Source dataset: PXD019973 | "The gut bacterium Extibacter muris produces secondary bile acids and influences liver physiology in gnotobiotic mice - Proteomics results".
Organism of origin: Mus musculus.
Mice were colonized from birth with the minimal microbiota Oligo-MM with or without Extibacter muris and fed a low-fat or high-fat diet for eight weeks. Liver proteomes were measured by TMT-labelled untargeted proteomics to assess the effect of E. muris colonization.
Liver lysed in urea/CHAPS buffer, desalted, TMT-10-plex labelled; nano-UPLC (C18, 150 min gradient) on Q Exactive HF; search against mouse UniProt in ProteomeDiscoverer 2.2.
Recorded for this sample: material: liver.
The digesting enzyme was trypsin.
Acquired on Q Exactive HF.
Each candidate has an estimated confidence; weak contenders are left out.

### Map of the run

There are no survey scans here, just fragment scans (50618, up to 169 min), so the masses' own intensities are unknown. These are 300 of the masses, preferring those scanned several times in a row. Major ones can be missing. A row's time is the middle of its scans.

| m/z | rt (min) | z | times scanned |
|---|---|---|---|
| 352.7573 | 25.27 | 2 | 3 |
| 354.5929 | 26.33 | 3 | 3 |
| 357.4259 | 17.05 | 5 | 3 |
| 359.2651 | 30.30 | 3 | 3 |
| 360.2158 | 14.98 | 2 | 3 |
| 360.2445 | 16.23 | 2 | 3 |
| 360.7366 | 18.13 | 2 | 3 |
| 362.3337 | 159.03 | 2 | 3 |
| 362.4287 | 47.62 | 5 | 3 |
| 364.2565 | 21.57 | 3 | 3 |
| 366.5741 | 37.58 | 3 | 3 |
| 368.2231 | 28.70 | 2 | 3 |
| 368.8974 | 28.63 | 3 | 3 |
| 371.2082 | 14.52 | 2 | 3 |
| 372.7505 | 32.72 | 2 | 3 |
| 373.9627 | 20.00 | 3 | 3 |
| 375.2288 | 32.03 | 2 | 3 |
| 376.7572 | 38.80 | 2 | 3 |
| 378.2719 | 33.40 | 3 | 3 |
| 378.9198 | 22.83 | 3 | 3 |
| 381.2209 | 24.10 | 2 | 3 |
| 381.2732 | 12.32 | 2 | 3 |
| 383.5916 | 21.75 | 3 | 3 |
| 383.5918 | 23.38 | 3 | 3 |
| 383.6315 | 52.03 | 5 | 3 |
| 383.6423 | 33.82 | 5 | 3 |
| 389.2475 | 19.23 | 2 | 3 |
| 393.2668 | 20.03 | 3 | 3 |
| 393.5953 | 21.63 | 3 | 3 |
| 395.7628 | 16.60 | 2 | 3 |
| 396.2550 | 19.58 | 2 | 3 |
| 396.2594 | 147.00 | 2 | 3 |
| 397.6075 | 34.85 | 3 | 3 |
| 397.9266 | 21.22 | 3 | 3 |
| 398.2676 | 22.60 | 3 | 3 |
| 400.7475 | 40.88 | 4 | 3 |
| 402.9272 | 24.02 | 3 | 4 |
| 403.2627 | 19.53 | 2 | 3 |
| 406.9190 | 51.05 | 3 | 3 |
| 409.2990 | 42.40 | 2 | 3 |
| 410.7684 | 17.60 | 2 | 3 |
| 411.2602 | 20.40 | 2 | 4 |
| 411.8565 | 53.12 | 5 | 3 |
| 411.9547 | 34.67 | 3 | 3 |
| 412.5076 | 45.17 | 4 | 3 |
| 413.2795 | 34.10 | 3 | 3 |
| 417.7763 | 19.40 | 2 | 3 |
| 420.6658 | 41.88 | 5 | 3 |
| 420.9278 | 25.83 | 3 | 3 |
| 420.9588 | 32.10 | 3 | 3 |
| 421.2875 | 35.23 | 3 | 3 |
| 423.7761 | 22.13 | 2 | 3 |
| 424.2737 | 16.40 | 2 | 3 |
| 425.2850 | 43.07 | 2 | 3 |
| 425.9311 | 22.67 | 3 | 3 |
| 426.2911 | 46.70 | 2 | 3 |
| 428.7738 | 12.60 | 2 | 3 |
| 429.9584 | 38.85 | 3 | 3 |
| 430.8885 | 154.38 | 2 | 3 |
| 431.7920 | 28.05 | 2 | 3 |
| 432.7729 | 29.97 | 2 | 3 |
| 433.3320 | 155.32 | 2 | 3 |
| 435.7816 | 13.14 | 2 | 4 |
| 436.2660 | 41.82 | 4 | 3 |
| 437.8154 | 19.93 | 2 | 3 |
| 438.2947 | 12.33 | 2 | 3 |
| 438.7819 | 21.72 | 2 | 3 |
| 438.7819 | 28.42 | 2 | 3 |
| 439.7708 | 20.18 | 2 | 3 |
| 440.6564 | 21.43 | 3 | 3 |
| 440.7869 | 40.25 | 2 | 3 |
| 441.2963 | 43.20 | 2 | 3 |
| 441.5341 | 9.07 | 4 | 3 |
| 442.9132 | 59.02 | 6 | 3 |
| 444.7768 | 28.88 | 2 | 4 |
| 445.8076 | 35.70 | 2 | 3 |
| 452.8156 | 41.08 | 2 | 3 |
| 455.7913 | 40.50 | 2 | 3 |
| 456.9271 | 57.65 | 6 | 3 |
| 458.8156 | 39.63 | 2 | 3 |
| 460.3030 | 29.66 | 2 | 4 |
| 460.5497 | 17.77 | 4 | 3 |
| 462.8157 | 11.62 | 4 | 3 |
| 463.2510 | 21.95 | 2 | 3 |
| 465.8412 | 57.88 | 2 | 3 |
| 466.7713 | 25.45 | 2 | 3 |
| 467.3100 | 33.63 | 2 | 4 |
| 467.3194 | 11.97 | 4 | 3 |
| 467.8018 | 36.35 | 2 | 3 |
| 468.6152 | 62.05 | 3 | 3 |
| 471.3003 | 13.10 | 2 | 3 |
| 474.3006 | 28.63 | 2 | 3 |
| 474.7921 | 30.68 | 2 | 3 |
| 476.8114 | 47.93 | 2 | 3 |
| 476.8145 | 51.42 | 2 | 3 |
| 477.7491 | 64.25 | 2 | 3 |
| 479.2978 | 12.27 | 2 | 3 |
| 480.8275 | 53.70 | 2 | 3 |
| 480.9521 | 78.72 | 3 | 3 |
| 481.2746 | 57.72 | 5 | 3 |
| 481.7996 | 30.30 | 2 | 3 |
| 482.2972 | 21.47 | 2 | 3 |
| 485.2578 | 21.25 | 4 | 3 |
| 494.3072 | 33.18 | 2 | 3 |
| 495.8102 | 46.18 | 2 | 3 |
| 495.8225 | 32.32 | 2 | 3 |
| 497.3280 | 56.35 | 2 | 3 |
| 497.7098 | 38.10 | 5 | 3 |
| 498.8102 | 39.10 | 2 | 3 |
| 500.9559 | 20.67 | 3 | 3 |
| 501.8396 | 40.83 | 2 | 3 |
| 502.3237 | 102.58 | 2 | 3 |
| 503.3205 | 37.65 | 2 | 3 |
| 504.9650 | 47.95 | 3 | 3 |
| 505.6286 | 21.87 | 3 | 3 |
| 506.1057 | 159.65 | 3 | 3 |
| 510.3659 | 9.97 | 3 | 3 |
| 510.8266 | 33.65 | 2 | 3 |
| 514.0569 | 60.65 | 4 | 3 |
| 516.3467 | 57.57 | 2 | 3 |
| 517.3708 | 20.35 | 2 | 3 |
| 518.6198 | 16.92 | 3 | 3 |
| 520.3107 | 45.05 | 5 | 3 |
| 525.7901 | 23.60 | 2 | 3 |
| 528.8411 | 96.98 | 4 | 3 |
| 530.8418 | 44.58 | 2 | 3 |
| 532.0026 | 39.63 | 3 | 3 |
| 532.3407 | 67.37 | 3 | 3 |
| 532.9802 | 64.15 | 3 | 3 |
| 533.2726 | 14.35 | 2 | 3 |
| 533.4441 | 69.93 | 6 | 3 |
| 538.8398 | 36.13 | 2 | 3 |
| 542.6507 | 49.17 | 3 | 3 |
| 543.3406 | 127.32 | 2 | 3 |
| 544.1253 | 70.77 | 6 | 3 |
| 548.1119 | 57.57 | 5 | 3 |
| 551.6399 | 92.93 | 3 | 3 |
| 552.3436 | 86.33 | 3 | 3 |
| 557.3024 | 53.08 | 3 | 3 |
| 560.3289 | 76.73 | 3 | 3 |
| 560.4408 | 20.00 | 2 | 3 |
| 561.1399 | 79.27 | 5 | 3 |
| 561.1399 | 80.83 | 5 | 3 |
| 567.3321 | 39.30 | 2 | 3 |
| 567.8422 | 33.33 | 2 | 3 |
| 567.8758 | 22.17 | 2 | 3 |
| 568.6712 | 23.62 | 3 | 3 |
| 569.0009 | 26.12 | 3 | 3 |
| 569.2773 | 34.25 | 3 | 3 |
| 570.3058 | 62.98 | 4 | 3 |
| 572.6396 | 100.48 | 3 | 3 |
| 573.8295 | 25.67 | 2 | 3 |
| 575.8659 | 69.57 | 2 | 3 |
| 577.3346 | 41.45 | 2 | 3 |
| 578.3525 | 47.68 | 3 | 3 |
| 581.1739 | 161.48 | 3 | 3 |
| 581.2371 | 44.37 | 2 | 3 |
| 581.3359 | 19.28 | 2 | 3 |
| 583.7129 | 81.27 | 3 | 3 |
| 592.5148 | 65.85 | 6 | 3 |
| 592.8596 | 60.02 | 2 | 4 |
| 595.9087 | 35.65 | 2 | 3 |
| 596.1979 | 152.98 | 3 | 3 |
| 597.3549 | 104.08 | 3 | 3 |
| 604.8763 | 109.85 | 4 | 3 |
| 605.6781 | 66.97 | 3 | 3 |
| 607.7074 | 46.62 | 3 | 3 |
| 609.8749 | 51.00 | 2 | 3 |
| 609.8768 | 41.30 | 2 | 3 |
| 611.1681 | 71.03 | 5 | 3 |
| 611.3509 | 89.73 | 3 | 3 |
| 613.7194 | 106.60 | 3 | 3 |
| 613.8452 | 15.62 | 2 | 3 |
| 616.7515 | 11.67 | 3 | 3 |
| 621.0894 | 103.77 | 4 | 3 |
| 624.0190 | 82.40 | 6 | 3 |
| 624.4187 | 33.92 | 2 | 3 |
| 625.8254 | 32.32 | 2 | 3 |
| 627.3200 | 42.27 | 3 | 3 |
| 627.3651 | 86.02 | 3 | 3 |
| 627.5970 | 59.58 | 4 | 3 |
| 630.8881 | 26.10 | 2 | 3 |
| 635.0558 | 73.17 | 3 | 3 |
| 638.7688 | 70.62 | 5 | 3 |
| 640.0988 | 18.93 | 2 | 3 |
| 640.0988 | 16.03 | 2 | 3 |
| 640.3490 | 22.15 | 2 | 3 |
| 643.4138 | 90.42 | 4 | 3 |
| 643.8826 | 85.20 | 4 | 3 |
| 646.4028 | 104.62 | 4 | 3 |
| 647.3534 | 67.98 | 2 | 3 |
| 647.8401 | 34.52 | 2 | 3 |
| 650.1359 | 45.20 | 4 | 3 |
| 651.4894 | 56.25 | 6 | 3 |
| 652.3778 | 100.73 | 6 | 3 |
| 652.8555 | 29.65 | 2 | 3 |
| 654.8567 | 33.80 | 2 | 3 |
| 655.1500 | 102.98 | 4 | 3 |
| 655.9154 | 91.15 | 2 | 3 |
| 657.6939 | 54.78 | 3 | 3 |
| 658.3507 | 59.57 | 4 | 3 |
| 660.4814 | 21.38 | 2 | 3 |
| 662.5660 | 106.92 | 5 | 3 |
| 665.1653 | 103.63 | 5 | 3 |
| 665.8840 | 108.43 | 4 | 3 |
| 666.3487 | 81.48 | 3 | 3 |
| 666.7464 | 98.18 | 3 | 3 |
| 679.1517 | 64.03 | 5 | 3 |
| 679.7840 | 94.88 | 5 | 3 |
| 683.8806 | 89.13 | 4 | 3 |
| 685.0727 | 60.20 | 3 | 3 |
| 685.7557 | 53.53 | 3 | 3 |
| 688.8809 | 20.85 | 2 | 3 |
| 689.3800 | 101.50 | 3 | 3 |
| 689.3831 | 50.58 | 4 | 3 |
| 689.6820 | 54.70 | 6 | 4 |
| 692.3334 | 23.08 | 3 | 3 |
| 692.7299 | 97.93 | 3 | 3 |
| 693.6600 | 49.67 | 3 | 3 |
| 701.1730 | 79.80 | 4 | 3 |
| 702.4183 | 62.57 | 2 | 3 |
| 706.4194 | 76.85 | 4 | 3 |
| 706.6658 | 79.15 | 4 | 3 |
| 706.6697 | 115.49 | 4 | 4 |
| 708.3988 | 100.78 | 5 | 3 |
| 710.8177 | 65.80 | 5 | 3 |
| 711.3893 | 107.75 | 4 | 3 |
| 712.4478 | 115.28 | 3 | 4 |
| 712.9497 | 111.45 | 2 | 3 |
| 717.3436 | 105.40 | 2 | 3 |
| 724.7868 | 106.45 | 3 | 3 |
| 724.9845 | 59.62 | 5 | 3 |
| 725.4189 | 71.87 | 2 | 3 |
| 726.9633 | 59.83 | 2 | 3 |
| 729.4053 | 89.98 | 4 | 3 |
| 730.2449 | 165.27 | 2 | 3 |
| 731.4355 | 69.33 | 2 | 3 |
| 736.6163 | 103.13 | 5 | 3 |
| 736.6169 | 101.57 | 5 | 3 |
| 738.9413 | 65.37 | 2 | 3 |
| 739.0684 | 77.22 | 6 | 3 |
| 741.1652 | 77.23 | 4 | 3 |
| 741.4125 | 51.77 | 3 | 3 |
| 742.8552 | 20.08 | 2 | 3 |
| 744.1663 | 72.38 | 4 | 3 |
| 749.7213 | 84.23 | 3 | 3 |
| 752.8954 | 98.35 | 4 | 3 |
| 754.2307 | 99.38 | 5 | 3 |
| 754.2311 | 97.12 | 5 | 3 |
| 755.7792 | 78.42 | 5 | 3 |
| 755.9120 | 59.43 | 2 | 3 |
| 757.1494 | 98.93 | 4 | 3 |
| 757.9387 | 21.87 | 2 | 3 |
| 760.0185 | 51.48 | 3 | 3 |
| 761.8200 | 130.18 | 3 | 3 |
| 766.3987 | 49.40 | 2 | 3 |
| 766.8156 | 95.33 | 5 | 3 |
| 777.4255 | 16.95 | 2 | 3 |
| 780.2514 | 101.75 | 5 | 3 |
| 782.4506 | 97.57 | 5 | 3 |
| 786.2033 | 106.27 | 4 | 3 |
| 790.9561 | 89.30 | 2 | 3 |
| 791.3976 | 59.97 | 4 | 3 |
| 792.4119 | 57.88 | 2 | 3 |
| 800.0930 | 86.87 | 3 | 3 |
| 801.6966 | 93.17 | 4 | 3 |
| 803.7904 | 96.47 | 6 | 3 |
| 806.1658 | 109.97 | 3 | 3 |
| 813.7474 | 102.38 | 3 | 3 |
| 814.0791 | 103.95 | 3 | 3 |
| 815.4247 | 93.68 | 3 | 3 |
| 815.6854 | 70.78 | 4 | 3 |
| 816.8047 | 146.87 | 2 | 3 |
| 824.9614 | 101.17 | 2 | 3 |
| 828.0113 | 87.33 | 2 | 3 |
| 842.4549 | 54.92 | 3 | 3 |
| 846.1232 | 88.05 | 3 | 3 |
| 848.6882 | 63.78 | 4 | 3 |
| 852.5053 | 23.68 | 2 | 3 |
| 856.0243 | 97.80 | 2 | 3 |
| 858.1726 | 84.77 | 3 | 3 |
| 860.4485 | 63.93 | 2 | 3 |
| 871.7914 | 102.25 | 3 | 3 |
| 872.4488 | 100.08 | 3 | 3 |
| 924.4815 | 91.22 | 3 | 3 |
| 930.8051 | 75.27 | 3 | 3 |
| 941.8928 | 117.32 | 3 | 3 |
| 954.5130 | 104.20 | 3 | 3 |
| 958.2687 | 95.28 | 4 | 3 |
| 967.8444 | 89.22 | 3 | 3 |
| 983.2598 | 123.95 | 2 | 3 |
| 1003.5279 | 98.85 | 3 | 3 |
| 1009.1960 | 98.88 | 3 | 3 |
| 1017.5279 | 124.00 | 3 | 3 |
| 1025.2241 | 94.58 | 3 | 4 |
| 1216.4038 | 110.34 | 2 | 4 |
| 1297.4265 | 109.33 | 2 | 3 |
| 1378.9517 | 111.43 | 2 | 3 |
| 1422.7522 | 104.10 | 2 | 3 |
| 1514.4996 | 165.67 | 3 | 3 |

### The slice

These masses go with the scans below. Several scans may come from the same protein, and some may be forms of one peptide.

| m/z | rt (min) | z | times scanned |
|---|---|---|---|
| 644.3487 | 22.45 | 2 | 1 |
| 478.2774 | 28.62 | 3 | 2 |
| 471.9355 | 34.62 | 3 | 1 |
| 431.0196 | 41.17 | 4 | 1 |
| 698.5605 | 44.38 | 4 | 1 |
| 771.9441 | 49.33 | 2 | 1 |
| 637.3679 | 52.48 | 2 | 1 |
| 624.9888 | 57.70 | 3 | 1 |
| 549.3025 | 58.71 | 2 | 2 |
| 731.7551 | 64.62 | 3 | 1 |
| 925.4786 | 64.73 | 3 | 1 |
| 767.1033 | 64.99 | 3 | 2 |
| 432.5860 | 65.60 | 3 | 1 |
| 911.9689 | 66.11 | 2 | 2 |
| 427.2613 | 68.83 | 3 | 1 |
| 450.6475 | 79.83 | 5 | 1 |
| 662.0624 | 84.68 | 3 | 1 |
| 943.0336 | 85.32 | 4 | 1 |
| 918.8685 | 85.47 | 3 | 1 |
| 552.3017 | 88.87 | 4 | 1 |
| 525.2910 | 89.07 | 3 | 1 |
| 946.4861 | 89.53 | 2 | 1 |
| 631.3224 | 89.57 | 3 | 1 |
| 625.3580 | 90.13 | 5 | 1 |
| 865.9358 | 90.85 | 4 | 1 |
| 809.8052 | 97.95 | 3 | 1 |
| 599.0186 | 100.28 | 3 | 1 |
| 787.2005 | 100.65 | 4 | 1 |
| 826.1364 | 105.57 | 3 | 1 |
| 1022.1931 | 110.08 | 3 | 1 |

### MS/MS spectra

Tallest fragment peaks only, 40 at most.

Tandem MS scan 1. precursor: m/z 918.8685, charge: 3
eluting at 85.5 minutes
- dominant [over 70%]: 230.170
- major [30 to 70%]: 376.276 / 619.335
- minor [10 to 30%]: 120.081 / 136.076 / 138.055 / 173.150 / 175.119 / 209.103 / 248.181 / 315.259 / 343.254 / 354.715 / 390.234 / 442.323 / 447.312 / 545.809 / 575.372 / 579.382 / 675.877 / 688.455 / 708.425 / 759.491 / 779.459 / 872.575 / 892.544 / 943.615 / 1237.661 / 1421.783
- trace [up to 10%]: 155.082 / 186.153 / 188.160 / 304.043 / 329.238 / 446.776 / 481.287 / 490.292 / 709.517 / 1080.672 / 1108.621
Peptide: [TMT6plex]-LVHEALSEELAGPVHALAIQAK[TMT6plex]
Match confidence: 99%
Close rivals: none
Annotation: 155.082 is internal GP | 209.103 is internal HA | 230.170 is cleaved tag | 315.259 is a1 | 343.254 is b1 | 354.715 is b4++ | 376.276 is y1 | 390.234 is b5++ | 442.323 is b2 | 446.776 is b6++ | 447.312 is y2 | 481.287 is b7-H2O++ | 490.292 is b7++ | 545.809 is b8-H2O++ | 575.372 is y3 | 579.382 is b3 | 619.335 is b9++ | 675.877 is b10++ | 688.455 is y4 | 708.425 is b4 | 759.491 is y5 | 779.459 is b5 | 872.575 is y6 | 892.544 is b6 | 943.615 is y7 | 1080.672 is y8 | 1108.621 is b8 | 1237.661 is b9 | 1421.783 is b11

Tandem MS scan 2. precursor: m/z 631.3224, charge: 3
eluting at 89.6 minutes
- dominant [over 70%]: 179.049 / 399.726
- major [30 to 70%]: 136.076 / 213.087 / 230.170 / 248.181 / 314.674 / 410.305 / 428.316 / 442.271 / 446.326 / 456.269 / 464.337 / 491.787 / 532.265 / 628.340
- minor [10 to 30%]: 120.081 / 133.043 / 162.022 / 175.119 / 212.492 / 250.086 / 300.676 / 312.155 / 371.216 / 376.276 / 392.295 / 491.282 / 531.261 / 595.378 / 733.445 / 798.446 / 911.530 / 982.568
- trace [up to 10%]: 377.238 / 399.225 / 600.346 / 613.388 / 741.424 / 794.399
Peptide: [TMT6plex]-GFGHIGIAVPDVYSAC[Carbamidomethyl]
Match confidence: 99%
Close rivals: none
Annotation: 120.081 is imm F | 133.043 is imm C(cam) | 136.076 is imm Y | 179.049 is y1 | 213.087 is internal PD | 230.170 is cleaved tag | 250.086 is y2 | 312.155 is internal VPD | 314.674 is b4++ | 371.216 is b5++ | 399.726 is b6++ | 456.269 is b7++ | 491.282 is b3 | 491.787 is b8++ | 600.346 is a4 | 628.340 is b4 | 741.424 is b5 | 798.446 is b6 | 911.530 is b7 | 982.568 is b8

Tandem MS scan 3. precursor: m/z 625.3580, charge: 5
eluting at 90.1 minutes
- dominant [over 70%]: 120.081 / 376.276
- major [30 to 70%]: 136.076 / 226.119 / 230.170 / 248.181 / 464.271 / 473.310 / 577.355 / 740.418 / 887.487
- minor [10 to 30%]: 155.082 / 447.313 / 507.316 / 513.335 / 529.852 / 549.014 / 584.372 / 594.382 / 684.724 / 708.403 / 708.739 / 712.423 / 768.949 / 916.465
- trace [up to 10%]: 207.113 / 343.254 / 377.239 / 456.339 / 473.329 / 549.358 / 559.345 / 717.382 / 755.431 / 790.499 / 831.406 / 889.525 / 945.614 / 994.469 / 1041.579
Peptide: [TMT6plex]-FSLYFLAYEDK[TMT6plex]NDIPK[TMT6plex]DK[TMT6plex]
Match confidence: 99%
Close rivals: none
Annotation: 120.081 is imm F | 136.076 is imm Y | 230.170 is cleaved tag | 376.276 is y1 | 377.239 is b1 | 464.271 is b2 | 473.310 is y4++ | 529.852 is y5++ | 549.014 is y8+++ | 549.358 is a3 | 559.345 is b3-H2O | 577.355 is b3 | 684.724 is y11+++ | 708.403 is y12+++ | 708.739 is y12+++ isotope | 712.423 is a4 | 740.418 is b4 | 887.487 is b5 | 945.614 is y4

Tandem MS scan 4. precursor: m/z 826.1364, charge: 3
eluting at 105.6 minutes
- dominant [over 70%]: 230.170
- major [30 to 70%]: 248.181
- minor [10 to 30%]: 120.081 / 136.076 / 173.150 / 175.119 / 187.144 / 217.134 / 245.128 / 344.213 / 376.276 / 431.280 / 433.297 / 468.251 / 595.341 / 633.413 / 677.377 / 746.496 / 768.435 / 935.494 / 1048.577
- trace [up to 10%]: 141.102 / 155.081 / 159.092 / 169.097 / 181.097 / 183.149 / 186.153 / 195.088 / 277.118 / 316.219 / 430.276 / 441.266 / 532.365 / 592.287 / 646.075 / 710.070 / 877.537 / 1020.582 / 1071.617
Peptide: [TMT6plex]-NPPGPWGLPFIGHMLTVGK[TMT6plex]
Match confidence: 99%
Close rivals: none
Annotation: 120.081 is imm F | 159.092 is imm W | 230.170 is cleaved tag | 316.219 is a1 | 344.213 is b1 | 376.276 is y1 | 433.297 is y2 | 441.266 is b2 | 532.365 is y3 | 592.287 is internal PPGPWG | 595.341 is b4 | 633.413 is y4 | 746.496 is y5 | 877.537 is y6 | 935.494 is b7 | 1020.582 is a8 | 1048.577 is b8 | 1071.617 is y8

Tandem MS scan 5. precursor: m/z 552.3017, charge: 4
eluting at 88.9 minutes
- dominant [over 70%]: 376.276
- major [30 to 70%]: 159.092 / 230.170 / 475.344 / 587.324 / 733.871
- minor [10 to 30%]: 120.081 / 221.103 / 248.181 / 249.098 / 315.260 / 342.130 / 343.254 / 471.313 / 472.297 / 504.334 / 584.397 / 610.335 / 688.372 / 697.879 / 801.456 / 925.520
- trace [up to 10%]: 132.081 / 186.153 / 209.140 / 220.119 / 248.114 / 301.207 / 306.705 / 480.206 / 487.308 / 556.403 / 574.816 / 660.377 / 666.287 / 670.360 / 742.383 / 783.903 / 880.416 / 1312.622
Peptide: not identified

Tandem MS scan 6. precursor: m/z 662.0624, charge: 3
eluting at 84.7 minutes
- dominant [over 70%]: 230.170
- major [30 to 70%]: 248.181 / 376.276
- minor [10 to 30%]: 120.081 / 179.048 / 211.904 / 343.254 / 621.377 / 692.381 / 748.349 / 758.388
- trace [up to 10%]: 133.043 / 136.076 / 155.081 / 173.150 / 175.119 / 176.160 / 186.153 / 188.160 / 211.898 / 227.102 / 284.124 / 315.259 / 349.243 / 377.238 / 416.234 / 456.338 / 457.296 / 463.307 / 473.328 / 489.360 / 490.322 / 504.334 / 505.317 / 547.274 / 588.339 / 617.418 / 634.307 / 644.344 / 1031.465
Peptide: [TMT6plex]-FLSDK[TMT6plex]WMLQK[TMT6plex] isolated at M+1
Match confidence: 99%
Close rivals: none
Annotation: 120.081 is imm F | 230.170 is cleaved tag | 349.243 is a1 | 376.276 is y1 | 377.238 is b1 | 490.322 is b2 | 504.334 is y2 | 617.418 is y3 | 692.381 is b4

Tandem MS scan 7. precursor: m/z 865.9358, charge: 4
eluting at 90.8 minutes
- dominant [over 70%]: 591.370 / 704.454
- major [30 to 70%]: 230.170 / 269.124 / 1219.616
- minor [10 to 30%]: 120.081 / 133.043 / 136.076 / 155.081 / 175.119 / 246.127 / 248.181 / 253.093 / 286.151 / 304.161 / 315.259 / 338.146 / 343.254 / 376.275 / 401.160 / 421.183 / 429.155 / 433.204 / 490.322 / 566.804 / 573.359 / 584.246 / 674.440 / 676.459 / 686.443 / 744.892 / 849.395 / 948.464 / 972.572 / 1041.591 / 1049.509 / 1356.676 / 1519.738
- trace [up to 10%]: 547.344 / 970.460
Peptide: [TMT6plex]-IFTLPGNC[Carbamidomethyl]LIYPAHDYHGLTVSTVEEER
Match confidence: 90%
Close rivals: none
Annotation: 120.081 is imm F | 133.043 is imm C(cam) | 136.076 is imm Y | 155.081 is internal PG | 175.119 is y1 | 230.170 is cleaved tag | 253.093 is internal HD | 269.124 is internal PGN | 286.151 is y2-H2O | 304.161 is y2 | 315.259 is a1 | 343.254 is b1 | 421.183 is internal PAHD | 429.155 is internal PGNC[Carbamidomethyl] | 433.204 is y3 | 490.322 is b2 | 573.359 is b3-H2O | 584.246 is internal PAHDY | 591.370 is b3 | 676.459 is a4 | 686.443 is b4-H2O | 704.454 is b4 | 849.395 is y7 | 948.464 is y8 | 970.460 is y17++ | 972.572 is b7 | 1049.509 is y9 | 1219.616 is y11 | 1356.676 is y12 | 1519.738 is y13

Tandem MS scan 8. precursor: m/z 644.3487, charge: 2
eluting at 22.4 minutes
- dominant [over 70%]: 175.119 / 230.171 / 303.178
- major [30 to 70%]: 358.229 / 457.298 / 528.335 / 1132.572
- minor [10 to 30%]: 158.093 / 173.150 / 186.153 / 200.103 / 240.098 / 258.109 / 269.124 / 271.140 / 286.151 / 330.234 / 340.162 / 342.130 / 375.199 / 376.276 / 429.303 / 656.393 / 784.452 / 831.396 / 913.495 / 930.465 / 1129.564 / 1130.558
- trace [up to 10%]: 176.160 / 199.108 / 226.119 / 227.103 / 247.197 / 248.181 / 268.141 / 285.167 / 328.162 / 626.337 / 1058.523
Peptide: [TMT6plex]-QVAQQEAER
Match confidence: 99%
Close rivals: none
Annotation: 158.093 is y1-NH3 | 175.119 is y1 | 200.103 is internal AQ | 230.171 is cleaved tag | 240.098 is internal QE-H2O | 258.109 is internal QE | 286.151 is y2-H2O | 328.162 is internal AQQ | 330.234 is a1 | 358.229 is b1 | 375.199 is y3 | 429.303 is a2 | 457.298 is b2 | 528.335 is b3 | 656.393 is b4 | 784.452 is b5 | 831.396 is y7 | 913.495 is b6 | 930.465 is y8

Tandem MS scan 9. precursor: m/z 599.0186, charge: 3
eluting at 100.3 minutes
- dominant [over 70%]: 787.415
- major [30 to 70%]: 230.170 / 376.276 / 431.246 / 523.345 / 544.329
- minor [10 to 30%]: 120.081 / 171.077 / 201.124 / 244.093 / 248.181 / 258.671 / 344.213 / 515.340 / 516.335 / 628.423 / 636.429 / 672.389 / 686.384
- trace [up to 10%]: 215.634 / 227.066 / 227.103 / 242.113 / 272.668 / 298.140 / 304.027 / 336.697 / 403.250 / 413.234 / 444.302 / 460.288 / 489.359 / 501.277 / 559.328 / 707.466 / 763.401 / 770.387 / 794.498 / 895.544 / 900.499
Peptide: [TMT6plex]-NSIQDITSALFK[TMT6plex]
Match confidence: 99%
Close rivals: none
Annotation: 120.081 is imm F | 201.124 is internal SI | 230.170 is cleaved tag | 244.093 is internal QD | 344.213 is b1 | 376.276 is y1 | 403.250 is a2 | 413.234 is b2-H2O | 431.246 is b2 | 516.335 is a3 | 523.345 is y2 | 544.329 is b3 | 636.429 is y3 | 672.389 is b4 | 707.466 is y4 | 770.387 is b5-NH3 | 787.415 is b5 | 794.498 is y5 | 895.544 is y6 | 900.499 is b6

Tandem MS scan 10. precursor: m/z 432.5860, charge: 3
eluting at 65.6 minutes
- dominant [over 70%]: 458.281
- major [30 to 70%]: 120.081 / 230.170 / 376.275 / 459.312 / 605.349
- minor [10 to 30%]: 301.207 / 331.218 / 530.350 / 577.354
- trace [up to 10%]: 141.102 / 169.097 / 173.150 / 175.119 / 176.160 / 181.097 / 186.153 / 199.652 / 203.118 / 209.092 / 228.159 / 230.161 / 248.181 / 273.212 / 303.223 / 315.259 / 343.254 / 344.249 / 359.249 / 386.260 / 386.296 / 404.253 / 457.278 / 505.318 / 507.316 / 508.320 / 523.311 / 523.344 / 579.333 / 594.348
Peptide: [TMT6plex]-LDFPAM[Oxidation]K[TMT6plex]
Match confidence: 99%
Close rivals: none
Annotation: 120.081 is imm F | 141.102 is internal PA-CO | 169.097 is internal PA | 230.170 is cleaved tag | 315.259 is a1 | 343.254 is b1 | 359.249 is y1-NH3 | 376.275 is y1 | 458.281 is b2 | 459.312 is y2-CH4SO | 523.311 is y2 | 530.350 is y3-CH4SO | 577.354 is a3 | 594.348 is y3 | 605.349 is b3

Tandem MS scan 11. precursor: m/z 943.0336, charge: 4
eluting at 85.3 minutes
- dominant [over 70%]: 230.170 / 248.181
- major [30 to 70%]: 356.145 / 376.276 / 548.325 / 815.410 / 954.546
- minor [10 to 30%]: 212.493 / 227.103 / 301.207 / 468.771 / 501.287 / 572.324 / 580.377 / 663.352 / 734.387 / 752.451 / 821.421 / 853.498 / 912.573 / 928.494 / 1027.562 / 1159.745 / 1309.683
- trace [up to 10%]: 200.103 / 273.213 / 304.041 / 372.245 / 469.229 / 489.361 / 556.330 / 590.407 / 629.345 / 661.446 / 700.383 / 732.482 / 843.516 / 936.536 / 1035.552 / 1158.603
Peptide: [TMT6plex]-AAEAGADLVMLDNFK[TMT6plex]PEELHPTAATLK[TMT6plex]AR isolated at M+2
Match confidence: 85%
Close rivals: none
Annotation: 200.103 is internal AGA | 230.170 is cleaved tag | 273.213 is a1 | 301.207 is b1 | 356.145 is internal PEE | 372.245 is b2 | 469.229 is internal PEEL | 501.287 is b3 | 572.324 is b4 | 629.345 is b5 | 700.383 is b6 | 815.410 is b7 | 928.494 is b8 | 1027.562 is b9 | 1158.603 is b10

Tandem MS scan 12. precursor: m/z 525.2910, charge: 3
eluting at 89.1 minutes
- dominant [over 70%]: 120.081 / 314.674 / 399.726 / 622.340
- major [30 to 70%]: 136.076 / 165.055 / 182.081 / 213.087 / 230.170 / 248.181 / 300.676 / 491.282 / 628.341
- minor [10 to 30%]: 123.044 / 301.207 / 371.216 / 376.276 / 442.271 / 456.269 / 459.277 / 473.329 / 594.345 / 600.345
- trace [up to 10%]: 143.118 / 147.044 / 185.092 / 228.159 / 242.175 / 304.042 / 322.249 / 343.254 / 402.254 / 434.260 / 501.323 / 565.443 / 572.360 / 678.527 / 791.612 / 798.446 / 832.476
Against scan 2, the neutral mass is about 318.09 Da lighter. The peaks in common include that scan's b3, b4, b4++, b5++, b6, b6++ and b7++.
Peptide: [TMT6plex]-GFGHIGIAVPDVY
Match confidence: 99%
Close rivals: none
Annotation: 120.081 is imm F | 136.076 is imm Y | 182.081 is y1 | 185.092 is internal PD-CO | 213.087 is internal PD | 230.170 is cleaved tag | 314.674 is b4++ | 371.216 is b5++ | 399.726 is b6++ | 434.260 is b2 | 456.269 is b7++ | 491.282 is b3 | 600.345 is a4 | 628.341 is b4 | 798.446 is b6

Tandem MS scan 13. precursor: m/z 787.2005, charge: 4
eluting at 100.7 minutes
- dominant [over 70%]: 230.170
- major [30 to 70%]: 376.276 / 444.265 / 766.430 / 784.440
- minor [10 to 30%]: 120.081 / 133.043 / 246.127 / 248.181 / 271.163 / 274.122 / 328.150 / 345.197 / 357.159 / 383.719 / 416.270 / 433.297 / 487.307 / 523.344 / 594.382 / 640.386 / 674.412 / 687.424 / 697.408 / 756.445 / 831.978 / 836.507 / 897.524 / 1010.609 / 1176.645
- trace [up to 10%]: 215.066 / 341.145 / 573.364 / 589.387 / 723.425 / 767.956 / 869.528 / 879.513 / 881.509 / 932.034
Peptide: [TMT6plex]-DVPVGSIIC[Carbamidomethyl]ITVEK[TMT6plex]PQDIEAFK[TMT6plex]
Match confidence: 99%
Close rivals: none
Annotation: 120.081 is imm F | 133.043 is imm C(cam) | 230.170 is cleaved tag | 246.127 is internal IC[Carbamidomethyl]-CO | 274.122 is internal IC[Carbamidomethyl] | 341.145 is internal PQD | 345.197 is b1 | 376.276 is y1 | 416.270 is a2 | 444.265 is b2 | 487.307 is internal EK[TMT6plex] | 523.344 is y2 | 594.382 is y3 | 640.386 is b4 | 687.424 is internal TVEK[TMT6plex] | 697.408 is b5 | 723.425 is y4 | 756.445 is a6 | 766.430 is b6-H2O | 784.440 is b6 | 831.978 is y10++ | 836.507 is y5 | 869.528 is a7 | 879.513 is b7-H2O | 881.509 is y11++ | 897.524 is b7 | 932.034 is y12++ | 1010.609 is b8 | 1176.645 is y8

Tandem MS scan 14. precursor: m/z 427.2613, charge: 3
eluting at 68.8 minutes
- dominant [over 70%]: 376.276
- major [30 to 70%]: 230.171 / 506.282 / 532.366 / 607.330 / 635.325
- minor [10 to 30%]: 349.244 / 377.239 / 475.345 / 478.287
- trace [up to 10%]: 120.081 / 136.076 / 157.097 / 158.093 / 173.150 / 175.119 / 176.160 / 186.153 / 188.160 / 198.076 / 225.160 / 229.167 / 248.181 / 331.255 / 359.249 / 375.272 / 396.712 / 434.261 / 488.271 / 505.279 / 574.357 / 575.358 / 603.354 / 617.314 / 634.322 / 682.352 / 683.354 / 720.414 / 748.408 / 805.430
Peptide: [TMT6plex]-FEELGVK[TMT6plex]
Match confidence: 99%
Close rivals: none
Annotation: 120.081 is imm F | 157.097 is internal GV | 230.171 is cleaved tag | 349.244 is a1 | 359.249 is y1-NH3 | 376.276 is y1 | 377.239 is b1 | 475.345 is y2 | 478.287 is a2 | 488.271 is b2-H2O | 506.282 is b2 | 532.366 is y3 | 607.330 is a3 | 617.314 is b3-H2O | 635.325 is b3 | 720.414 is a4 | 748.408 is b4 | 805.430 is b5

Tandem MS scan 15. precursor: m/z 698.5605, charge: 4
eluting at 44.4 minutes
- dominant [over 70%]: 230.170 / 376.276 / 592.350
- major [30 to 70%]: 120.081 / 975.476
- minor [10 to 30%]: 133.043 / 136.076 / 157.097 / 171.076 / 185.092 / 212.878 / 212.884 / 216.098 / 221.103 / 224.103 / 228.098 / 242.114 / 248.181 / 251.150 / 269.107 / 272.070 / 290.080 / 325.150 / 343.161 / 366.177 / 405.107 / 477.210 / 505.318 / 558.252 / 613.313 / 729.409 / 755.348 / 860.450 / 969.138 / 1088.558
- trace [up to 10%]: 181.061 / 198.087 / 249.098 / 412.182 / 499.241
Peptide: PSGTSQC[Carbamidomethyl]EDGSAGGFQHLDMHSEK[TMT6plex]
Match confidence: 99%
Close rivals: none
Annotation: 120.081 is imm F | 133.043 is imm C(cam) | 157.097 is a2 | 185.092 is b2 | 198.087 is internal SQ-H2O | 216.098 is internal SQ | 224.103 is b3-H2O | 230.170 is cleaved tag | 242.114 is b3 | 251.150 is internal HL | 269.107 is internal MH | 272.070 is internal C[Carbamidomethyl]E-H2O | 290.080 is internal C[Carbamidomethyl]E | 325.150 is b4-H2O | 343.161 is b4 | 366.177 is internal HLD | 376.276 is y1 | 405.107 is internal C[Carbamidomethyl]ED | 412.182 is b5-H2O | 505.318 is y2 | 558.252 is b6 | 592.350 is y3 | 613.313 is y8++ | 729.409 is y4 | 860.450 is y5 | 975.476 is y6 | 1088.558 is y7

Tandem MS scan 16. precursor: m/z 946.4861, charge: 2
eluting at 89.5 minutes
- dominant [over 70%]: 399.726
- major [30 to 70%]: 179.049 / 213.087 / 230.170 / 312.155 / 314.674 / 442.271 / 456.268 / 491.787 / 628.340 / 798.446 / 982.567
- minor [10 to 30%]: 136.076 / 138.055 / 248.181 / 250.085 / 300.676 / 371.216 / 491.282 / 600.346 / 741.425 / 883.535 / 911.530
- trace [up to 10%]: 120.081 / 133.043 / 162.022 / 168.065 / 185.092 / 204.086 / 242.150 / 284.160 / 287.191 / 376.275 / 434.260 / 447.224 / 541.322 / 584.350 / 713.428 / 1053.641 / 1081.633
The same neutral mass as scan 2, in a different charge state and at about the same time. Recurring here: scan 2's b4, b5, b6, b7, b8, b8++, y1 and y2.
Peptide: [TMT6plex]-GFGHIGIAVPDVYSAC[Carbamidomethyl]
Match confidence: 99%
Close rivals: none
Annotation: 120.081 is imm F | 133.043 is imm C(cam) | 136.076 is imm Y | 179.049 is y1 | 230.170 is cleaved tag | 242.150 is internal GIA | 250.085 is y2 | 287.191 is b1 | 312.155 is internal VPD | 434.260 is b2 | 491.282 is b3 | 491.787 is b8++ | 541.322 is b9++ | 600.346 is a4 | 628.340 is b4 | 713.428 is a5 | 741.425 is b5 | 798.446 is b6 | 883.535 is a7 | 911.530 is b7 | 982.567 is b8 | 1053.641 is a9 | 1081.633 is b9

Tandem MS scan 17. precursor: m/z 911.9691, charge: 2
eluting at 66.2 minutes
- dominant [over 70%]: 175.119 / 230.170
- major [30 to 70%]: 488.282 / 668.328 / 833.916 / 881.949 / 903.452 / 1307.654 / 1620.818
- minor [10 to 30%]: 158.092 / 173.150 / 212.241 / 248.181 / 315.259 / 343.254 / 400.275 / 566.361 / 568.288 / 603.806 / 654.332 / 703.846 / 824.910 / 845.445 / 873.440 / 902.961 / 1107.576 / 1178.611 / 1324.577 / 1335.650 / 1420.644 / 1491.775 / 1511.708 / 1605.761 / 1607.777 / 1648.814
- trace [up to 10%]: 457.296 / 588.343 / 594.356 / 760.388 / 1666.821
Peptide: unknown

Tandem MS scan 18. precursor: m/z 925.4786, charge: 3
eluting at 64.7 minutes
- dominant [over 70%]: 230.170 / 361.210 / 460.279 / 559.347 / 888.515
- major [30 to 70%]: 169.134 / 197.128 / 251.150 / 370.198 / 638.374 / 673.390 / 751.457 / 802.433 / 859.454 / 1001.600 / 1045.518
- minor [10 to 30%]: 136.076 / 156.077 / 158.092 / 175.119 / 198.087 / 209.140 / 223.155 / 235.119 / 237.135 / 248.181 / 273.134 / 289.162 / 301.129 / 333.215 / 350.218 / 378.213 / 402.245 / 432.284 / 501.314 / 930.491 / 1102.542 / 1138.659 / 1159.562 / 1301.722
Peptide: [TMT6plex]-MVVNEGADGGQSVYHIHLHVLGGR
Match confidence: 90%
Close rivals: none
Annotation: 136.076 is imm Y | 158.092 is y1-NH3 | 175.119 is y1 | 209.140 is internal HV-CO | 223.155 is internal HI-CO | 230.170 is cleaved tag | 237.135 is internal HV | 251.150 is internal HI | 273.134 is internal YH-CO | 289.162 is y3 | 301.129 is internal YH | 333.215 is a1 | 350.218 is internal LHV | 361.210 is b1 | 402.245 is y4 | 432.284 is a2 | 460.279 is b2 | 501.314 is y5 | 559.347 is b3 | 638.374 is y6 | 673.390 is b4 | 751.457 is y7 | 802.433 is b5 | 859.454 is b6 | 888.515 is y8 | 930.491 is b7 | 1001.600 is y9 | 1045.518 is b8 | 1102.542 is b9 | 1138.659 is y10 | 1159.562 is b10 | 1301.722 is y11

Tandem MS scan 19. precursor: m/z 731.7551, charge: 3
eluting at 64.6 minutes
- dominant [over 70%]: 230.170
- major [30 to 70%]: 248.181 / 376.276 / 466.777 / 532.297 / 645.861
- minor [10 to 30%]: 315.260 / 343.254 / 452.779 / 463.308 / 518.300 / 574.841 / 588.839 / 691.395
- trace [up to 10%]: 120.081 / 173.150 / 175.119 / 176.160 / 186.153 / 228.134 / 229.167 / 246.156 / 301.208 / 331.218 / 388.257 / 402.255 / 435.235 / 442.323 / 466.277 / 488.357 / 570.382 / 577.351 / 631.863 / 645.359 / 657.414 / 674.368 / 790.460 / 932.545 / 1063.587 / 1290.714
Peptide: [TMT6plex]-K[TMT6plex]SEEMLNIVNNSK[TMT6plex]
Match confidence: 99%
Close rivals: none
Annotation: 228.134 is internal LN | 230.170 is cleaved tag | 376.276 is y1 | 402.255 is b3++ | 463.308 is y2 | 466.777 is b4++ | 532.297 is b5++ | 577.351 is y3 | 588.839 is b6++ | 645.861 is b7++ | 674.368 is y4-NH3 | 691.395 is y4 | 790.460 is y5 | 932.545 is b4 | 1063.587 is b5 | 1290.714 is b7

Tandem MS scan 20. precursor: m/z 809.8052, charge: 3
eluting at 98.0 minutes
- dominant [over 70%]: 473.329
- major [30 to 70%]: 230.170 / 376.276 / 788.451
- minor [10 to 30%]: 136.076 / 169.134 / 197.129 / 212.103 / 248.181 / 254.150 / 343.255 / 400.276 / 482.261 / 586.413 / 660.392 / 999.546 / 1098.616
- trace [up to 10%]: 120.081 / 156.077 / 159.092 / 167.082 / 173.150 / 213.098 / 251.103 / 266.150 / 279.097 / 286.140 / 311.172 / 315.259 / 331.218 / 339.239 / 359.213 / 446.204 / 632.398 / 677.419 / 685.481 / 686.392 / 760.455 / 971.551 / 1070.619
Peptide: [TMT6plex]-IGPYQPNVPVGIDYVIPK[TMT6plex]
Match confidence: 99%
Close rivals: none
Annotation: 136.076 is imm Y | 169.134 is internal VP-CO | 197.129 is internal VP | 212.103 is internal PN | 230.170 is cleaved tag | 251.103 is internal DY-CO | 254.150 is internal PVG | 279.097 is internal DY | 286.140 is internal GID | 311.172 is internal PNV | 315.259 is a1 | 343.255 is b1 | 376.276 is y1 | 400.276 is b2 | 446.204 is internal GPYQ | 473.329 is y2 | 482.261 is internal PVGID | 586.413 is y3 | 632.398 is a4 | 660.392 is b4 | 685.481 is y4 | 760.455 is a5 | 788.451 is b5 | 971.551 is a7 | 999.546 is b7 | 1070.619 is a8 | 1098.616 is b8

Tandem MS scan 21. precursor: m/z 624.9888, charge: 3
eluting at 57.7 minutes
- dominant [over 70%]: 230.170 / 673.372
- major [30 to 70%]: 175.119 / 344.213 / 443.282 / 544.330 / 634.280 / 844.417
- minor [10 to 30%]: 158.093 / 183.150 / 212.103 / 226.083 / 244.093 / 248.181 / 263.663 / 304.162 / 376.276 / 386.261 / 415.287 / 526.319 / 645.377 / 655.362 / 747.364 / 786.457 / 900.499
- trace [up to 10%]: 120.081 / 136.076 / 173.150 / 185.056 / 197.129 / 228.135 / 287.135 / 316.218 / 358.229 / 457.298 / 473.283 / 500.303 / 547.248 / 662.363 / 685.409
Peptide: [TMT6plex]-NVTELNEPLSNEER
Match confidence: 99%
Close rivals: none
Annotation: 158.093 is y1-NH3 | 175.119 is y1 | 226.083 is internal NE-H2O | 228.135 is internal LN | 230.170 is cleaved tag | 244.093 is internal NE | 287.135 is y2-NH3 | 304.162 is y2 | 316.218 is a1 | 344.213 is b1 | 415.287 is a2 | 443.282 is b2 | 526.319 is b3-H2O | 544.330 is b3 | 547.248 is y4 | 634.280 is y5 | 645.377 is a4 | 655.362 is b4-H2O | 673.372 is b4 | 747.364 is y6 | 786.457 is b5 | 844.417 is y7 | 900.499 is b6

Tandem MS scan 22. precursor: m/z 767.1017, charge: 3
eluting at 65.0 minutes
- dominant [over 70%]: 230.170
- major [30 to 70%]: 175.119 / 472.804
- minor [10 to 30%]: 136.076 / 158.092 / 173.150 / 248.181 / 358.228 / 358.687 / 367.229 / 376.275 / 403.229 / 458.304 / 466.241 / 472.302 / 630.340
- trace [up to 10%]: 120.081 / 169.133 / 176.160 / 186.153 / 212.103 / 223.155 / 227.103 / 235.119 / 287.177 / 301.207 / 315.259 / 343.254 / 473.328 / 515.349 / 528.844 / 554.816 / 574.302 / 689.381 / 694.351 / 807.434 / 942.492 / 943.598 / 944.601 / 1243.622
Peptide: [TMT6plex]-LK[TMT6plex]NEIPN[Deamidated]SHILDQYR
Match confidence: 60%
Close rivals: [TMT6plex]-LK[TMT6plex]NEIPNSHILDQYR isolated at M+1 (30%)
Deamidation and a 13C precursor both add about 1 Da.
Annotation for the leading candidate: 136.076 is imm Y | 158.092 is y1-NH3 | 175.119 is y1 | 230.170 is cleaved tag | 315.259 is a1 | 343.254 is b1 | 466.241 is y3 | 472.302 is b4++ | 472.804 is b4++ isotope | 528.844 is b5++ | 694.351 is y5 | 807.434 is y6 | 943.598 is b4 | 944.601 is b4 isotope

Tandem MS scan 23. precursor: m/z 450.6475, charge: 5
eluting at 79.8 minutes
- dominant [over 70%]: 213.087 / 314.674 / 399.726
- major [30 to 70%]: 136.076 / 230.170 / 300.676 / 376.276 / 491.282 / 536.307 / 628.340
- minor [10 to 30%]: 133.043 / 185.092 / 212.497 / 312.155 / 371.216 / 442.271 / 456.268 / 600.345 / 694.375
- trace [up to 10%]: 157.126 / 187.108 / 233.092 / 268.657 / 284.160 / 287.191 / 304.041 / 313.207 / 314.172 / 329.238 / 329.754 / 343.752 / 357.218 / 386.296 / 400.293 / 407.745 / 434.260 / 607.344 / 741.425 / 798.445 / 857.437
Compared with scan 16, the neutral mass is about 357.24 Da heavier. Recurring here: scan 16's b1, b2, b3, b4, b5 and b6.
Peptide: [TMT6plex]-GFGHIGIAVPDVYSAC[Carbamidomethyl]K[TMT6plex]
Match confidence: 99%
Close rivals: none
Annotation: 133.043 is imm C(cam) | 136.076 is imm Y | 185.092 is internal PD-CO | 213.087 is internal PD | 230.170 is cleaved tag | 268.657 is y2++ | 287.191 is b1 | 312.155 is internal VPD | 314.674 is b4++ | 371.216 is b5++ | 376.276 is y1 | 399.726 is b6++ | 434.260 is b2 | 456.268 is b7++ | 491.282 is b3 | 536.307 is y2 | 600.345 is a4 | 607.344 is y3 | 628.340 is b4 | 694.375 is y4 | 741.425 is b5 | 798.445 is b6 | 857.437 is y5

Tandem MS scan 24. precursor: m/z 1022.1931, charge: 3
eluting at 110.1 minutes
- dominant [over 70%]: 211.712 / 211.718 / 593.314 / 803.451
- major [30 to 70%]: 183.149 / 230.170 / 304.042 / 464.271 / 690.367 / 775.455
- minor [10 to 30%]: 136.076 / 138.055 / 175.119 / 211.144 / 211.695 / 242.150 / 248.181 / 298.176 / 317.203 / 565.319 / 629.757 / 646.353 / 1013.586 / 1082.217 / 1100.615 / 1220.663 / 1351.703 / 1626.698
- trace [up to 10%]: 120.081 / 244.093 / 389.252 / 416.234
Peptide: [TMT6plex]-SFEPLPISPSDDQAMGYQLLQETIR
Match confidence: 99%
Close rivals: none
Annotation: 120.081 is imm F | 136.076 is imm Y | 175.119 is y1 | 183.149 is internal PL-CO | 211.144 is internal PL | 230.170 is cleaved tag | 242.150 is internal QL | 244.093 is internal DQ | 298.176 is internal PIS | 317.203 is b1 | 389.252 is y3 | 464.271 is b2 | 565.319 is a3 | 593.314 is b3 | 646.353 is y5 | 690.367 is b4 | 775.455 is a5 | 803.451 is b5 | 1013.586 is b7 | 1100.615 is b8 | 1220.663 is y10 | 1351.703 is y11

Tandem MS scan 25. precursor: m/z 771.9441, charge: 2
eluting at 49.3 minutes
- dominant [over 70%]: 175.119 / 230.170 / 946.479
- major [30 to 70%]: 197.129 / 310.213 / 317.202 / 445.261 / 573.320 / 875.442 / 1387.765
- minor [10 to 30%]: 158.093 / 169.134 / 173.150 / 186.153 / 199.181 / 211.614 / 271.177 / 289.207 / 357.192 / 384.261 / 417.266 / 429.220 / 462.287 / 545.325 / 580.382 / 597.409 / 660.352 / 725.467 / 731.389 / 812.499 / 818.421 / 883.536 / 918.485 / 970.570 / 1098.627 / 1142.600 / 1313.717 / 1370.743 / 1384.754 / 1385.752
Peptide: [TMT6plex]-SQQSASGAPVLLR
Match confidence: 99%
Close rivals: none
Annotation: 158.093 is y1-NH3 | 169.134 is internal PV-CO | 175.119 is y1 | 197.129 is internal PV | 230.170 is cleaved tag | 271.177 is y2-NH3 | 289.207 is a1 | 310.213 is internal PVL | 317.202 is b1 | 384.261 is y3-NH3 | 417.266 is a2 | 445.261 is b2 | 545.325 is a3 | 573.320 is b3 | 580.382 is y5-NH3 | 597.409 is y5 | 660.352 is b4 | 725.467 is y7 | 731.389 is b5 | 812.499 is y8 | 818.421 is b6 | 875.442 is b7 | 883.536 is y9 | 918.485 is a8 | 946.479 is b8 | 970.570 is y10 | 1098.627 is y11 | 1142.600 is b10

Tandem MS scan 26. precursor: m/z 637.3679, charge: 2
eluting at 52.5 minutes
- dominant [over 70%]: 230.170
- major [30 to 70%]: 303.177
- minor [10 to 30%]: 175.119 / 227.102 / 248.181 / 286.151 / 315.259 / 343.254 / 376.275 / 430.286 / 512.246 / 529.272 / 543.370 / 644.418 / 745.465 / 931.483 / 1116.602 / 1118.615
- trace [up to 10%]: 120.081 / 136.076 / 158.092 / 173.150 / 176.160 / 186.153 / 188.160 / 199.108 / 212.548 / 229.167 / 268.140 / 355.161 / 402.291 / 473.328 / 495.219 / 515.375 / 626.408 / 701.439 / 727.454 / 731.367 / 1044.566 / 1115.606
Peptide: [TMT6plex]-LSITTPEQR
Match confidence: 99%
Close rivals: none
Annotation: 158.092 is y1-NH3 | 175.119 is y1 | 199.108 is internal TP | 227.102 is internal PE | 230.170 is cleaved tag | 286.151 is y2-NH3 | 303.177 is y2 | 315.259 is a1 | 343.254 is b1 | 355.161 is internal PEQ | 402.291 is a2 | 430.286 is b2 | 512.246 is y4-NH3 | 515.375 is a3 | 529.272 is y4 | 543.370 is b3 | 626.408 is b4-H2O | 644.418 is b4 | 727.454 is b5-H2O | 731.367 is y6 | 745.465 is b5 | 931.483 is y8

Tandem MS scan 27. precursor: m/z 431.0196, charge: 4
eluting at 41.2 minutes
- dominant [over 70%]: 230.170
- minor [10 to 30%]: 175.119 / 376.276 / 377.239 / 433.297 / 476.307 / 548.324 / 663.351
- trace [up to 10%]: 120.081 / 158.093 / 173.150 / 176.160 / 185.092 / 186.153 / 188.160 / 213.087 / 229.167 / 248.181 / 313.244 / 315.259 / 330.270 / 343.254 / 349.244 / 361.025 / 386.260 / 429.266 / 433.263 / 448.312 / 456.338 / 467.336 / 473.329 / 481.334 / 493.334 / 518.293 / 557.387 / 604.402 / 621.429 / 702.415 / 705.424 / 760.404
Peptide: FVK[TMT6plex]K[TMT6plex]PDDGK[TMT6plex]
Match confidence: 99%
Close rivals: none
Annotation: 120.081 is imm F | 230.170 is cleaved tag | 376.276 is y1 | 433.297 is y2 | 481.334 is b4++ | 548.324 is y3 | 604.402 is b3 | 663.351 is y4 | 760.404 is y5

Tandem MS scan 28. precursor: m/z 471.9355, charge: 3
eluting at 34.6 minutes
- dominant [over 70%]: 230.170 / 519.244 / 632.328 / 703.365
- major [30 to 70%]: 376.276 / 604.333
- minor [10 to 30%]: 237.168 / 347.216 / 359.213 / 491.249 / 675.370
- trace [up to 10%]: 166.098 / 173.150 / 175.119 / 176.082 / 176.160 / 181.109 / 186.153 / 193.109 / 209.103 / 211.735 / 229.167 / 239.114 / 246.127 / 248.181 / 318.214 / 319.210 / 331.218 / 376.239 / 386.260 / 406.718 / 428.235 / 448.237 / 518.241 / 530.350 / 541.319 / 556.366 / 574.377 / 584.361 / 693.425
Peptide: [TMT6plex]-EC[Carbamidomethyl]LAHTPK[TMT6plex]
Match confidence: 99%
Close rivals: none
Annotation: 181.109 is internal AH-CO | 209.103 is internal AH | 230.170 is cleaved tag | 237.168 is y2++ | 239.114 is internal HT | 331.218 is a1 | 347.216 is y4-H2O++ | 359.213 is b1 | 376.276 is y1 | 491.249 is a2 | 519.244 is b2 | 556.366 is y3-H2O | 574.377 is y3 | 604.333 is a3 | 632.328 is b3 | 675.370 is a4 | 693.425 is y4-H2O | 703.365 is b4

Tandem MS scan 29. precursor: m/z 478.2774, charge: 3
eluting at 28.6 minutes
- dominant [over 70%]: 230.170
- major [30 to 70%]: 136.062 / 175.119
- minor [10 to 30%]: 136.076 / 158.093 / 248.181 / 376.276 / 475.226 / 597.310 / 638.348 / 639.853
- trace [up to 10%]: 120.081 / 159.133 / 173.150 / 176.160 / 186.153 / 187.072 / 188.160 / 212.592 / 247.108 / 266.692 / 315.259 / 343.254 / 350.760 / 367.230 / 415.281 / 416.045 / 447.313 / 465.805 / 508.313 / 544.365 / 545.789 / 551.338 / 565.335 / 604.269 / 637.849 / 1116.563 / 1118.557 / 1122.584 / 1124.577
Peptide: [TMT6plex]-LK[TMT6plex]EEGNER
Match confidence: 99%
Close rivals: none
Annotation: 158.093 is y1-NH3 | 175.119 is y1 | 230.170 is cleaved tag | 315.259 is a1 | 343.254 is b1 | 350.760 is b2++ | 415.281 is b3++ | 475.226 is y4 | 508.313 is b5++ | 545.789 is y7++ | 565.335 is b6++ | 604.269 is y5

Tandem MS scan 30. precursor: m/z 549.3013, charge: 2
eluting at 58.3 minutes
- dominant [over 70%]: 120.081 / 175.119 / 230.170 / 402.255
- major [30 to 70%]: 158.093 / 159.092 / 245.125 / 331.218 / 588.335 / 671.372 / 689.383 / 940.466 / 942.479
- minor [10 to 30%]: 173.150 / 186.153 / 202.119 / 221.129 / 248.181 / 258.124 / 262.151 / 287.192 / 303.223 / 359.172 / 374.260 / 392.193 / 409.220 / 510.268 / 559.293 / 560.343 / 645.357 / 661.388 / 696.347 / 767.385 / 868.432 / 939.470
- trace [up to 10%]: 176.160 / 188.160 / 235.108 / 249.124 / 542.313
Peptide: [TMT6plex]-TAWTFSR
Match confidence: 99%
Close rivals: none
Annotation: 120.081 is imm F | 158.093 is y1-NH3 | 159.092 is imm W | 175.119 is y1 | 221.129 is internal TF-CO | 230.170 is cleaved tag | 235.108 is internal FS | 245.125 is y2-NH3 | 249.124 is internal TF | 258.124 is internal AW | 262.151 is y2 | 303.223 is a1 | 331.218 is b1 | 359.172 is internal AWT | 374.260 is a2 | 392.193 is y3-NH3 | 402.255 is b2 | 409.220 is y3 | 510.268 is y4 | 560.343 is a3 | 588.335 is b3 | 661.388 is a4 | 671.372 is b4-H2O | 689.383 is b4 | 696.347 is y5 | 767.385 is y6

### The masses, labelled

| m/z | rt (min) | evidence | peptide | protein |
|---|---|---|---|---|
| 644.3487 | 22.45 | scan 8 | [TMT6plex]-QVAQQEAER | Phb1 |
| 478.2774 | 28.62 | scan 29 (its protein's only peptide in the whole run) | [TMT6plex]-LK[TMT6plex]EEGNER | Ttc1 (rests on one peptide) |
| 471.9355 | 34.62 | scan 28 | [TMT6plex]-EC[Carbamidomethyl]LAHTPK[TMT6plex] | Gsto1 |
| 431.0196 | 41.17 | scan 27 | FVK[TMT6plex]K[TMT6plex]PDDGK[TMT6plex] | Glo1 |
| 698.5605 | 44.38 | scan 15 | PSGTSQC[Carbamidomethyl]EDGSAGGFQHLDMHSEK[TMT6plex] | Cbs |
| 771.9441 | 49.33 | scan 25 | [TMT6plex]-SQQSASGAPVLLR | Ethe1 |
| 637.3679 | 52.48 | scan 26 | [TMT6plex]-LSITTPEQR | Cxadr |
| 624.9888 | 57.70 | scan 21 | [TMT6plex]-NVTELNEPLSNEER | Ywhag |
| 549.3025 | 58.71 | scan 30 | [TMT6plex]-TAWTFSR | Glo1 |
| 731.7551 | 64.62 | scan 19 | [TMT6plex]-K[TMT6plex]SEEMLNIVNNSK[TMT6plex] | Cyp1a2 |
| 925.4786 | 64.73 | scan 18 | [TMT6plex]-MVVNEGADGGQSVYHIHLHVLGGR | Hint1 |
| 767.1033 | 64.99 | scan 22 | [TMT6plex]-LK[TMT6plex]NEIPN[Deamidated]SHILDQYR (uncertain) | Cbs |
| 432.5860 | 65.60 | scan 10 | [TMT6plex]-LDFPAM[Oxidation]K[TMT6plex] | Glo1 |
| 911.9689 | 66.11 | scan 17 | not assigned | - |
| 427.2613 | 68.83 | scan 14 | [TMT6plex]-FEELGVK[TMT6plex] | Glo1 |
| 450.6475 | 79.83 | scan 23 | [TMT6plex]-GFGHIGIAVPDVYSAC[Carbamidomethyl]K[TMT6plex] | Glo1 |
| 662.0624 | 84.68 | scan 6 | [TMT6plex]-FLSDK[TMT6plex]WMLQK[TMT6plex] isolated at M+1 | Cbs |
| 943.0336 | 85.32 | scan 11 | [TMT6plex]-AAEAGADLVMLDNFK[TMT6plex]PEELHPTAATLK[TMT6plex]AR isolated at M+2 | Qprt |
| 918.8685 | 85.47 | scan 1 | [TMT6plex]-LVHEALSEELAGPVHALAIQAK[TMT6plex] | Bola1 |
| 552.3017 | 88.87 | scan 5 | not assigned | - |
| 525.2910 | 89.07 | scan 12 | [TMT6plex]-GFGHIGIAVPDVY | Glo1 |
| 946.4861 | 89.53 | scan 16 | [TMT6plex]-GFGHIGIAVPDVYSAC[Carbamidomethyl] | Glo1 |
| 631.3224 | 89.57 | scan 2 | [TMT6plex]-GFGHIGIAVPDVYSAC[Carbamidomethyl] | Glo1 |
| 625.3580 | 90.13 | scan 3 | [TMT6plex]-FSLYFLAYEDK[TMT6plex]NDIPK[TMT6plex]DK[TMT6plex] | Glo1 |
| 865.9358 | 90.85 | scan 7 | [TMT6plex]-IFTLPGNC[Carbamidomethyl]LIYPAHDYHGLTVSTVEEER | Ethe1 |
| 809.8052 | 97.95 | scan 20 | [TMT6plex]-IGPYQPNVPVGIDYVIPK[TMT6plex] | Matr3 |
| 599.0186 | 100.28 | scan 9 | [TMT6plex]-NSIQDITSALFK[TMT6plex] | Cyp1a2 |
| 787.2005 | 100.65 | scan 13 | [TMT6plex]-DVPVGSIIC[Carbamidomethyl]ITVEK[TMT6plex]PQDIEAFK[TMT6plex] | Dlat |
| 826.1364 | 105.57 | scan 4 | [TMT6plex]-NPPGPWGLPFIGHMLTVGK[TMT6plex] | Cyp1a2 |
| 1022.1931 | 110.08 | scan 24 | [TMT6plex]-SFEPLPISPSDDQAMGYQLLQETIR | Pm20d1 |

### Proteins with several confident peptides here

- Scans 2, 3, 10, 12, 14, 16, 23, 27 and 30: 8 peptides of Lactoylglutathione lyase (Glo1, Q9CPU0). These scans cover residues 61-85, 89-95, 124-140 and 142-157 of its 184 residues.
- Scans 4, 9 and 19: 3 peptides of Cytochrome P450 1A2 (Cyp1a2, P00186). These scans cover residues 40-58, 211-223 and 277-288 of its 513 residues.
- Scans 6, 15 and 22: 3 peptides of Cystathionine beta-synthase (Cbs, Q91WT9). These scans cover residues 2-25, 207-221 and 382-391 of its 561 residues.
- Scans 7 and 25: 2 peptides of Persulfide dioxygenase ETHE1, mitochondrial (Ethe1, Q9DCM0). These scans cover residues 14-26 and 182-209 of its 254 residues.